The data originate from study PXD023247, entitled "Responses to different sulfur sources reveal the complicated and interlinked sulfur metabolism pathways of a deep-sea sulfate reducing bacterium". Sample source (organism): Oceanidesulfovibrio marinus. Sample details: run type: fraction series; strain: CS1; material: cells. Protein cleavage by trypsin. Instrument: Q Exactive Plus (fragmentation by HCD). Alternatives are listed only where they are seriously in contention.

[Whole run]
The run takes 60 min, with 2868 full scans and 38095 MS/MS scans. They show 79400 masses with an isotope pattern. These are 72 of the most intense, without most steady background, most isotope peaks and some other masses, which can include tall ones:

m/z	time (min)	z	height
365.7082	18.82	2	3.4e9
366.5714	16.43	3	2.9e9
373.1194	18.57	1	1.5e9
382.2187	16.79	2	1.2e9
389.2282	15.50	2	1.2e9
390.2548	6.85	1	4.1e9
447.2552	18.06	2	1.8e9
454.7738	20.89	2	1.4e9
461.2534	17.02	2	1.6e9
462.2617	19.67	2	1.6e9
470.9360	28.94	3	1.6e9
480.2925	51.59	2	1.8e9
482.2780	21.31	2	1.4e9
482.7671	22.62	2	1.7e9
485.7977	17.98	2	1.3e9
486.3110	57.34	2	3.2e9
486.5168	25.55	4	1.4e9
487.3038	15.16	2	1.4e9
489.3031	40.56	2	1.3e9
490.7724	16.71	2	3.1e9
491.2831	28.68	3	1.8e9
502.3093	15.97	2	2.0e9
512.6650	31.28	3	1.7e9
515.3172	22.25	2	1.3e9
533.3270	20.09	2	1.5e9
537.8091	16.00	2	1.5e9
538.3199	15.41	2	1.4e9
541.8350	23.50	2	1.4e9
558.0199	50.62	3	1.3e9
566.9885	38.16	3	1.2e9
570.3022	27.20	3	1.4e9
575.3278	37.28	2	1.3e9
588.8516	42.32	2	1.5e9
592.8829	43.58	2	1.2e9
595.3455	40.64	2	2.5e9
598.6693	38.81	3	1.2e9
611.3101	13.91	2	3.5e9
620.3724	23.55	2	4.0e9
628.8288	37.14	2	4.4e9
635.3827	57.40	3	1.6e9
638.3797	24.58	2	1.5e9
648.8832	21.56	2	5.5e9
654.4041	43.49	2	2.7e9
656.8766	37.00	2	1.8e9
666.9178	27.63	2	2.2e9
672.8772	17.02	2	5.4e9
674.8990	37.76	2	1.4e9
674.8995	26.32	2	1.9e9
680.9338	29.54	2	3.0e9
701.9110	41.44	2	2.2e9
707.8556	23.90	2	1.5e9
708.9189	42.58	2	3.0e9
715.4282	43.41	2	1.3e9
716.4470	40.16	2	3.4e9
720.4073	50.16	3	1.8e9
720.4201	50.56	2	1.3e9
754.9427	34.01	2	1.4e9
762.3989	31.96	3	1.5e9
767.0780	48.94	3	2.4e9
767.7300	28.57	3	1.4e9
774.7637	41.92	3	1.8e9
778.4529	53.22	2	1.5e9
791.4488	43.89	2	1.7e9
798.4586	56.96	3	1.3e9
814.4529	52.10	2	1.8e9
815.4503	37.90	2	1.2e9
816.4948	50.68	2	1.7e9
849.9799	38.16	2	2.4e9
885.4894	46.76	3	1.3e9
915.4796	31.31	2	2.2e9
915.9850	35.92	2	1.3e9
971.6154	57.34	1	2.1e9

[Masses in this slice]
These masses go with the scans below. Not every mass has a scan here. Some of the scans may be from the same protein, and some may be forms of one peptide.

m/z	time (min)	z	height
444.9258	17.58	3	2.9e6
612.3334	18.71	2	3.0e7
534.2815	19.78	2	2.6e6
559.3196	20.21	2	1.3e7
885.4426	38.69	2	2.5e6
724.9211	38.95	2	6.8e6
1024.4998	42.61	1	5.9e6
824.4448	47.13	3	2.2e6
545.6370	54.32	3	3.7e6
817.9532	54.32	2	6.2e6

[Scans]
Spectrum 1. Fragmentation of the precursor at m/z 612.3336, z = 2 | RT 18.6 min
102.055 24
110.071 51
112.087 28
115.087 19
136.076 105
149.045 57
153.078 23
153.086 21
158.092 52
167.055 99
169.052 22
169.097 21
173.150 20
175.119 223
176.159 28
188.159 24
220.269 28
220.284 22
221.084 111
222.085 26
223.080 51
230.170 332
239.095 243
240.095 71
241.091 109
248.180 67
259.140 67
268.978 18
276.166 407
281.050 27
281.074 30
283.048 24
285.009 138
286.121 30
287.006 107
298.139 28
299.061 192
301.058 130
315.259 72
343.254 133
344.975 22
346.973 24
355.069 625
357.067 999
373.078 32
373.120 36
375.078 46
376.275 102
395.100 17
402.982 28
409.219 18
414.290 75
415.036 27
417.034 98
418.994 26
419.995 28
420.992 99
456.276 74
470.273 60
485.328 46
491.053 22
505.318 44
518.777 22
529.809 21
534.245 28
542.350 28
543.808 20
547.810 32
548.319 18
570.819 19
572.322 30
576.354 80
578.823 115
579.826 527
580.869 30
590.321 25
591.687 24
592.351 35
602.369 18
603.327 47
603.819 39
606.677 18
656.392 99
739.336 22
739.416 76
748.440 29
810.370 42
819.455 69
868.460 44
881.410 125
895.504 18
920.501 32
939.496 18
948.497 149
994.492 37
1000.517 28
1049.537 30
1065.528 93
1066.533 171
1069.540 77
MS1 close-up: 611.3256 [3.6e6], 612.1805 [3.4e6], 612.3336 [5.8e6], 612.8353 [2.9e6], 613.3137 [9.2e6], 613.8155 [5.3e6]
Ions assigned:
* 102.055 = immonium E
* 112.087 = immonium R-NH3
* 136.076 = immonium Y
* 158.092 = y1-NH3
* 175.119 = y1
* 230.170 = cleaved tag
* 259.140 = y2-NH3
* 276.166 = y2
* 315.259 = a1
* 343.254 = b1
* 414.290 = b2
* 485.328 = b3
* 542.350 = b4
* 603.327 = precursor-H2O++
* 603.819 = precursor-NH3++
* 656.392 = b5
* 739.336 = y6
* 810.370 = y7
* 819.455 = b6
* 881.410 = y8
* 920.501 = a7
* 948.497 = b7
* 1049.537 = b8
Leading candidate: [TMT6plex]-LAAGNYETR
Confidence in the match: high, 99%
Could also be: none found
Protein: histidine kinase (E8L03_08800, A0ABX6NEN0)

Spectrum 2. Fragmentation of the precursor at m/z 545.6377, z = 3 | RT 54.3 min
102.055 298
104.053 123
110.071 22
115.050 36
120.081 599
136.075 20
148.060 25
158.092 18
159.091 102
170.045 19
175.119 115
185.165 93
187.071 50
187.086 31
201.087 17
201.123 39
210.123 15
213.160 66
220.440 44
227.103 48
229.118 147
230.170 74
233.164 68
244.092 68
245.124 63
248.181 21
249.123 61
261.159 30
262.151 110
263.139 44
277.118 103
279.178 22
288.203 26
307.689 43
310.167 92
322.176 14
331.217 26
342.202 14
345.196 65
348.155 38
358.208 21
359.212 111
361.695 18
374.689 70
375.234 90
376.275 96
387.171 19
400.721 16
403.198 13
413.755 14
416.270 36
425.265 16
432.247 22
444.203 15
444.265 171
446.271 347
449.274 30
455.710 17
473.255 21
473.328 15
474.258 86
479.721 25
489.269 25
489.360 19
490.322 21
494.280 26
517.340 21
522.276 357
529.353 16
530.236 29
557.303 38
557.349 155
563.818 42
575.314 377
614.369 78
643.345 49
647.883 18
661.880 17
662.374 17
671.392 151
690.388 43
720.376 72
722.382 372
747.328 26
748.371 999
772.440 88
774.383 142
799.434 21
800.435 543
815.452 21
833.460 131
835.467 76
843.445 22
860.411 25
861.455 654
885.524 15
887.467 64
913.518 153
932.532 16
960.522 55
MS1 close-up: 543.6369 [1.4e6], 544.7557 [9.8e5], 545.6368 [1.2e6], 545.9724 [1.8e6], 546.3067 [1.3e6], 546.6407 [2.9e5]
Ions assigned:
* 102.055 = immonium E
* 120.081 = immonium F
* 158.092 = y1-NH3
* 175.119 = y1
* 230.170 = cleaved tag
* 244.092 = int. GGE
* 245.124 = y2-NH3
* 262.151 = y2
* 345.196 = b1
* 348.155 = int. FEA
* 358.208 = y3-NH3
* 361.695 = y6++
* 375.234 = y3
* 416.270 = a2
* 444.265 = b2
* 446.271 = y4
* 529.353 = a3
* 557.303 = y5-H2O
* 557.349 = b3
* 575.314 = y5
* 614.369 = b4
* 671.392 = b5
* 722.382 = y6
* 772.440 = a6
* 800.435 = b6
* 835.467 = y7
* 885.524 = a7
* 913.518 = b7
Leading candidate: [TMT6plex]-DVIGGELFEALSR
Confidence in the match: high, 99%
Could also be: none found
Protein: histidine kinase (E8L03_12605, A0ABX6NJ61)

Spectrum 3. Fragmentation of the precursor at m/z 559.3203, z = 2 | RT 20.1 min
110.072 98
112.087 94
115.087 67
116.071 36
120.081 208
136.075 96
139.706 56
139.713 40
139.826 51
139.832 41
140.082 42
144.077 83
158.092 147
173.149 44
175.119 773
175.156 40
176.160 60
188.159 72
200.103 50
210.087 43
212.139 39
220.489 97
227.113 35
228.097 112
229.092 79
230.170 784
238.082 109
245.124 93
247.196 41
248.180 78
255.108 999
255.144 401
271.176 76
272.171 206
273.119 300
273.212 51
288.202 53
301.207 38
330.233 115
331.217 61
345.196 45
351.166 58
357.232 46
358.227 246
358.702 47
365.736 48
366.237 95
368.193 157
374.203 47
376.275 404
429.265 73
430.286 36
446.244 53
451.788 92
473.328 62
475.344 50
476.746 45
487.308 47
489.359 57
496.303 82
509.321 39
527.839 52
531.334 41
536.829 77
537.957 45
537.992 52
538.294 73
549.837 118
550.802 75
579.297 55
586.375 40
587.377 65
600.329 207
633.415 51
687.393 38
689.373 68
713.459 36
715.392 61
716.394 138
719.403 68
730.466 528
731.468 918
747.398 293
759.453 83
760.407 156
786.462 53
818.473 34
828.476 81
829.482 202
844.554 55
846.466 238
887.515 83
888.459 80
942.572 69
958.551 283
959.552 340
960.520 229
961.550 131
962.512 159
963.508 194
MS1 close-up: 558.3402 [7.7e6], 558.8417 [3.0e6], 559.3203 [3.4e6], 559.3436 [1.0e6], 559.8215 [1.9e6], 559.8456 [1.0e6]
Ions assigned:
* 112.087 = immonium R-NH3
* 120.081 = immonium F
* 158.092 = y1-NH3
* 175.119 = y1
* 230.170 = cleaved tag
* 255.144 = y2-NH3
* 272.171 = y2
* 330.233 = a1
* 358.227 = b1
* 429.265 = b2
* 550.802 = precursor-NH3++
* 600.329 = b4
* 689.373 = y6
* 719.403 = a5
* 747.398 = b5
* 760.407 = y7
* 818.473 = a6
* 846.466 = b6
Leading candidate: [TMT6plex]-QAGNFVPR
Confidence in the match: high, 99%
Could also be: none found
Protein: histidine kinase (E8L03_12605, A0ABX6NJ61)

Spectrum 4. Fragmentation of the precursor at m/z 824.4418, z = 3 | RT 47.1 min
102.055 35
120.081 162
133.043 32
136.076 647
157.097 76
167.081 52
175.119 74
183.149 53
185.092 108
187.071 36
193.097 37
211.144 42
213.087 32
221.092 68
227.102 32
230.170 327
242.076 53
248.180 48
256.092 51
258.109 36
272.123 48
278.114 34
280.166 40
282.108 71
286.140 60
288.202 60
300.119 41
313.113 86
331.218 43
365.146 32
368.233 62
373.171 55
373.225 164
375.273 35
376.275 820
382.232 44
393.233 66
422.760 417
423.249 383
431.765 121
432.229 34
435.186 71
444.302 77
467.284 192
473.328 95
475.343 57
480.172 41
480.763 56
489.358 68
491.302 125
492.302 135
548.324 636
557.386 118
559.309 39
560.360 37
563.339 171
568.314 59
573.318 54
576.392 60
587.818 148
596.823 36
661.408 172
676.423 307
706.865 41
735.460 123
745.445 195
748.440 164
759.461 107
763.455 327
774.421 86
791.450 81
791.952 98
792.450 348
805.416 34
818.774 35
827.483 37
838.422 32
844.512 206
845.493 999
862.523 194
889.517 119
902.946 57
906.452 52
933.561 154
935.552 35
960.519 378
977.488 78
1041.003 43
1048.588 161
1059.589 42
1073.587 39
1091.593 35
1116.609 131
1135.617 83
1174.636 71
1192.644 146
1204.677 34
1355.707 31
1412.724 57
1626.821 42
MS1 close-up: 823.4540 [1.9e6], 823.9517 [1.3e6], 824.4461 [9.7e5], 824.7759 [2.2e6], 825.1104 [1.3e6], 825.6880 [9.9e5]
Ions assigned:
* 136.076 = immonium Y
* 157.097 = int. GV
* 167.081 = int. PS-H2O
* 185.092 = int. PS
* 187.071 = int. AD
* 193.097 = int. GY-CO
* 213.087 = int. DP
* 221.092 = int. GY
* 230.170 = cleaved tag
* 272.123 = int. GVD
* 278.114 = int. GYG
* 282.108 = int. DPS-H2O
* 286.140 = int. VAD
* 300.119 = int. DPS
* 365.146 = int. SGYG
* 373.171 = int. SVAD
* 376.275 = y1
* 393.233 = b1
* 423.249 = y6++
* 435.186 = int. YGVD
* 480.763 = y7++
* 491.302 = y2
* 492.302 = b2
* 548.324 = y3
* 563.339 = b3
* 661.408 = y4
* 676.423 = b4
* 735.460 = a5
* 745.445 = b5-H2O
* 748.440 = y5
* 763.455 = b5
* 827.483 = y6-H2O
* 844.512 = b6-H2O
* 845.493 = y6
* 862.523 = b6
* 933.561 = b7
* 960.519 = y7
* 1048.588 = b8
* 1059.589 = y8
* 1116.609 = y9
* 1135.617 = b9
* 1174.636 = b10-H2O
* 1192.644 = b10
* 1355.707 = b11
* 1412.724 = b12
* 1626.821 = b14
Leading candidate: [TMT6plex]-YVALSVADSGYGVDPSLGDK[TMT6plex]
Confidence in the match: high, 99%
Could also be: none found
Protein: histidine kinase (E8L03_12605, A0ABX6NJ61)

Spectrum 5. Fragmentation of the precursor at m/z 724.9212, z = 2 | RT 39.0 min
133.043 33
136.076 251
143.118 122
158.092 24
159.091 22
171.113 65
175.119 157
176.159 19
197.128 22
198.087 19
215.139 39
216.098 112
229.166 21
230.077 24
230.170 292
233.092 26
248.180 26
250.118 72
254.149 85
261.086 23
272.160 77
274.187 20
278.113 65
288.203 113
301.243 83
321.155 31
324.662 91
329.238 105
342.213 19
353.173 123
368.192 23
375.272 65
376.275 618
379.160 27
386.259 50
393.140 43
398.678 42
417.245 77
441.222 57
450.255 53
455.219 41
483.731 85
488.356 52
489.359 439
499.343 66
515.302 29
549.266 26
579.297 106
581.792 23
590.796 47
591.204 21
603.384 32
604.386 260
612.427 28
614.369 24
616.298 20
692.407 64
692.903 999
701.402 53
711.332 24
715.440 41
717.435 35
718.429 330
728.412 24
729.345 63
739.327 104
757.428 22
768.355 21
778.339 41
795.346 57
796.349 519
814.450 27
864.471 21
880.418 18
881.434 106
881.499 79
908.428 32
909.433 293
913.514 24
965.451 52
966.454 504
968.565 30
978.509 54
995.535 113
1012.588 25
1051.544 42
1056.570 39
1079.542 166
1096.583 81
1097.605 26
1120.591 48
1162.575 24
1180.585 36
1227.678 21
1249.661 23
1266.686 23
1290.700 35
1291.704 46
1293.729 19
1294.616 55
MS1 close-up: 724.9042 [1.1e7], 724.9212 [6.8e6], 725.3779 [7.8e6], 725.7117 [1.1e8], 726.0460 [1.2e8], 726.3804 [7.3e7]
Ions assigned:
* 136.076 = immonium Y
* 158.092 = y1-NH3
* 175.119 = y1
* 230.170 = cleaved tag
* 301.243 = a1
* 321.155 = y2-NH3
* 329.238 = b1
* 386.259 = b2
* 515.302 = b3
* 692.407 = y6
* 757.428 = b5
* 814.450 = b6
* 913.514 = b7
* 1012.588 = b8
* 1120.591 = y10
Leading candidate: [TMT6plex]-VGEIEGVVVYR
Confidence in the match: fairly high, 90%
Could also be: none found
Protein: histidine kinase (E8L03_12605, A0ABX6NJ61)
Likely interfering peptide: [TMT6plex]-GYEC[Carbamidomethyl]GIGLTNYNDIK[TMT6plex], charge 3, m/z 725.71; its peaks: y1 376.275, b2 450.255, y2 489.359, b3 579.297, y3 604.386, y4 718.429, b4 739.327, b5 796.349, b6 909.433, b7 966.454, y6 995.535, b8 1079.542, y7 1096.583, b9 1180.585, y9 1266.686

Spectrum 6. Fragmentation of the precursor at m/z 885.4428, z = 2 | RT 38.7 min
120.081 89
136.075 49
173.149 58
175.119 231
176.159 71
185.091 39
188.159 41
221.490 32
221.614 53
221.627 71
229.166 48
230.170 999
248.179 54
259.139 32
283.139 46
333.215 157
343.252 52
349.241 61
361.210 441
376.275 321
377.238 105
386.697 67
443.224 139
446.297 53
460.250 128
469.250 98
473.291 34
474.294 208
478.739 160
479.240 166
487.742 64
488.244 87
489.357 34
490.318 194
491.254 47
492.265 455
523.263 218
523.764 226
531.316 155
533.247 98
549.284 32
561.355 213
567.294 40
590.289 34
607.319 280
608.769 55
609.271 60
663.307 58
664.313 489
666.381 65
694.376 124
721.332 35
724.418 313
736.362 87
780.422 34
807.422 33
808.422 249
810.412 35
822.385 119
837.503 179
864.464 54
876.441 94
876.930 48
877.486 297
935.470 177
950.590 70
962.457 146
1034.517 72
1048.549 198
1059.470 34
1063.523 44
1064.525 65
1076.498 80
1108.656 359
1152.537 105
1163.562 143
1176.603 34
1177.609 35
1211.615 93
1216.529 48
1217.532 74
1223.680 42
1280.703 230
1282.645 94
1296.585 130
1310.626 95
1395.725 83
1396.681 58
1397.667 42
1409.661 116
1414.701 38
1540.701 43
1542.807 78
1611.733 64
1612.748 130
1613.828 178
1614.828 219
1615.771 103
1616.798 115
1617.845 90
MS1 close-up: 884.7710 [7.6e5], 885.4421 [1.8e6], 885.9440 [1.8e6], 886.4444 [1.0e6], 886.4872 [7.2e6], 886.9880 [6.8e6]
Ions assigned:
* 120.081 = immonium F
* 136.075 = immonium Y
* 175.119 = y1
* 230.170 = cleaved tag
* 259.139 = y2-NH3
* 333.215 = a1
* 361.210 = b1
* 443.224 = y4-NH3
* 446.297 = a2
* 460.250 = y4
* 474.294 = b2
* 531.316 = b3
* 590.289 = y5-NH3
* 607.319 = y5
* 666.381 = a4
* 694.376 = b4
* 736.362 = y6
* 780.422 = a5
* 808.422 = b5
* 876.441 = precursor-H2O++
* 876.930 = precursor-NH3++
* 962.457 = y8
* 1034.517 = b7
* 1059.470 = y9-NH3
* 1076.498 = y9
* 1163.562 = b8
* 1296.585 = y11
* 1310.626 = b9
* 1409.661 = y12
Leading candidate: [TMT6plex]-MLGYNPEEFPSTR
Confidence in the match: high, 99%
Could also be: none found
Protein: histidine kinase (E8L03_12605, A0ABX6NJ61)

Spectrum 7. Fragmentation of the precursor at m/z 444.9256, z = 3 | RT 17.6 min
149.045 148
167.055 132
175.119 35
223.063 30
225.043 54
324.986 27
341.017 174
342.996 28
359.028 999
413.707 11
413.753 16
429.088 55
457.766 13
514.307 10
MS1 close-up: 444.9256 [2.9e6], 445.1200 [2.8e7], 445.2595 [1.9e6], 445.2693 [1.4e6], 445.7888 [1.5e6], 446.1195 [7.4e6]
Ions assigned:
* 175.119 = y1
* 457.766 = b6++
* 514.307 = b7++
Leading candidate: [TMT6plex]-RVTEQALMR
Confidence in the match: fairly high, 90%
Could also be: none found
Protein: histidine kinase (E8L03_12605, A0ABX6NJ61)

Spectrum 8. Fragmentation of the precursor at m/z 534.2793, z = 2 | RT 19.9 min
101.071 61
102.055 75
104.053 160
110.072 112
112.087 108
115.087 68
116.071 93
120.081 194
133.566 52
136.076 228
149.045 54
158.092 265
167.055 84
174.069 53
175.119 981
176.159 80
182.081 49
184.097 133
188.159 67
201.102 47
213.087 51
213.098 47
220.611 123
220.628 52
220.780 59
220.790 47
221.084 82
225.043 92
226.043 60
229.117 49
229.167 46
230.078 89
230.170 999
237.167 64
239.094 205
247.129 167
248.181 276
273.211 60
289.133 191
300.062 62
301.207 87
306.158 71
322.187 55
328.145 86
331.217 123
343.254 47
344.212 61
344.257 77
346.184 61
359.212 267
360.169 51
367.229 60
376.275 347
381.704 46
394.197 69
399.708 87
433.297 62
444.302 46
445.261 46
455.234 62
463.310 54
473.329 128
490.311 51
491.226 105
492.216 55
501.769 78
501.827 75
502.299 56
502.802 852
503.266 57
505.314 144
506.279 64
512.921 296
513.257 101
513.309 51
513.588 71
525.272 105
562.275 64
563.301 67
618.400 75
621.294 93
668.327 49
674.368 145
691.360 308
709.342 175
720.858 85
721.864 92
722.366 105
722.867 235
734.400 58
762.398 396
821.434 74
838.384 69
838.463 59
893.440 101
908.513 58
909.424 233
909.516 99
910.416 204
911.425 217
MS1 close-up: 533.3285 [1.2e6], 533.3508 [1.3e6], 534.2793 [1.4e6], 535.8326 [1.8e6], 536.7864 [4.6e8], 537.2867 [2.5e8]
Ions assigned:
* 101.071 = immonium Q
* 102.055 = immonium E
* 104.053 = immonium M
* 112.087 = immonium R-NH3
* 120.081 = immonium F
* 158.092 = y1-NH3
* 175.119 = y1
* 230.170 = cleaved tag
* 289.133 = y2-NH3
* 306.158 = y2
* 331.217 = a1
* 359.212 = b1
* 360.169 = y3-NH3
* 506.279 = b2
* 525.272 = precursor-H2O++
* 562.275 = y5
* 563.301 = b3
* 691.360 = b4
* 709.342 = y6
* 734.400 = a5
* 762.398 = b5
* 893.440 = b6
Leading candidate: [TMT6plex]-EFGQAMR
Confidence in the match: high, 99%
Could also be: none found
Protein: MarR family transcriptional regulator (E8L03_19165, A0ABX6NMI5)

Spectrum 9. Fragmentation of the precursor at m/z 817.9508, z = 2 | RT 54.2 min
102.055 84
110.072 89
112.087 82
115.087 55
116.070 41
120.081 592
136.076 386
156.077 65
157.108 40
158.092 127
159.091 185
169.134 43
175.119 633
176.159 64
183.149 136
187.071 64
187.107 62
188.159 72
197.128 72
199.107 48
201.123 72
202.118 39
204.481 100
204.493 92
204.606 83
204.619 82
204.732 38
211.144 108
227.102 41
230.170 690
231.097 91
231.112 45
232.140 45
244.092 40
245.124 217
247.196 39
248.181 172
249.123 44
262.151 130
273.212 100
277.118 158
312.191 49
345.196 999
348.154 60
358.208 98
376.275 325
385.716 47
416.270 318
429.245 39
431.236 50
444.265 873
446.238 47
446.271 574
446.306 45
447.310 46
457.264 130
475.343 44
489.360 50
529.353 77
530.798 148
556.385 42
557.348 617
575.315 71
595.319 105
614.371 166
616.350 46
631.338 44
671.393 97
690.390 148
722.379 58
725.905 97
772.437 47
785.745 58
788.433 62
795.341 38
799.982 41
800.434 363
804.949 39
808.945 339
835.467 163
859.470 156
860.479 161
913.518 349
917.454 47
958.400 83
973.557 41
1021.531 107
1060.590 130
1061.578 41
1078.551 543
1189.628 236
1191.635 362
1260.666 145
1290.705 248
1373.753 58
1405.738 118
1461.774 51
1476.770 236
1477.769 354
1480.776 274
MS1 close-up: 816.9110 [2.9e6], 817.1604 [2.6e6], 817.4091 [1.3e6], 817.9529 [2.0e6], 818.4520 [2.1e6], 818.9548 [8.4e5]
The same neutral mass as scan 2, in a different charge state and at about the same time. Recurring here: that scan's b6, b7, y1, y2, y4, y5, y6 and y7.
Ions assigned:
* 102.055 = immonium E
* 112.087 = immonium R-NH3
* 120.081 = immonium F
* 157.108 = y1-H2O
* 158.092 = y1-NH3
* 175.119 = y1
* 187.071 = int. GE
* 201.123 = int. LS
* 230.170 = cleaved tag
* 244.092 = int. GGE
* 245.124 = y2-NH3
* 249.123 = int. FE-CO
* 262.151 = y2
* 277.118 = int. FE
* 345.196 = b1
* 348.154 = int. FEA
* 358.208 = y3-NH3
* 416.270 = a2
* 429.245 = y4-NH3
* 444.265 = b2
* 446.271 = y4
* 529.353 = a3
* 557.348 = b3
* 575.315 = y5
* 614.371 = b4
* 671.393 = b5
* 722.379 = y6
* 772.437 = a6
* 800.434 = b6
* 808.945 = precursor-H2O++
* 835.467 = y7
* 913.518 = b7
* 1021.531 = y9
* 1060.590 = b8
* 1078.551 = y10
* 1189.628 = b9
* 1191.635 = y11
* 1260.666 = b10
* 1290.705 = y12
* 1373.753 = b11
Leading candidate: [TMT6plex]-DVIGGELFEALSR
Confidence in the match: high, 99%
Could also be: none found
Protein: histidine kinase (E8L03_12605, A0ABX6NJ61)

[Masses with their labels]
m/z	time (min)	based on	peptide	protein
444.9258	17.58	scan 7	[TMT6plex]-RVTEQALMR	histidine kinase (A0ABX6NJ61)
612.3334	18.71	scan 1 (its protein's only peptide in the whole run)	[TMT6plex]-LAAGNYETR	histidine kinase (A0ABX6NEN0) (rests on one peptide)
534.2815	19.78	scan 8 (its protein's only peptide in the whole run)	[TMT6plex]-EFGQAMR	MarR family transcriptional regulator (A0ABX6NMI5) (rests on one peptide)
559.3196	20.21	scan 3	[TMT6plex]-QAGNFVPR	histidine kinase (A0ABX6NJ61)
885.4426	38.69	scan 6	[TMT6plex]-MLGYNPEEFPSTR	histidine kinase (A0ABX6NJ61)
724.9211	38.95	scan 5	[TMT6plex]-VGEIEGVVVYR	histidine kinase (A0ABX6NJ61)
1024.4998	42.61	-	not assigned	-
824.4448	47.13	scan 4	[TMT6plex]-YVALSVADSGYGVDPSLGDK[TMT6plex]	histidine kinase (A0ABX6NJ61)
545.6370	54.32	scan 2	[TMT6plex]-DVIGGELFEALSR	histidine kinase (A0ABX6NJ61)
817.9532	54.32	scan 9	[TMT6plex]-DVIGGELFEALSR	histidine kinase (A0ABX6NJ61)

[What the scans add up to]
- Scans 2, 3, 4, 5, 6, 7 and 9: 6 peptides of histidine kinase (E8L03_12605, A0ABX6NJ61). These scans cover residues 322-329, 370-378, 413-425, 554-566, 606-616 and 908-927 of its 1125 residues.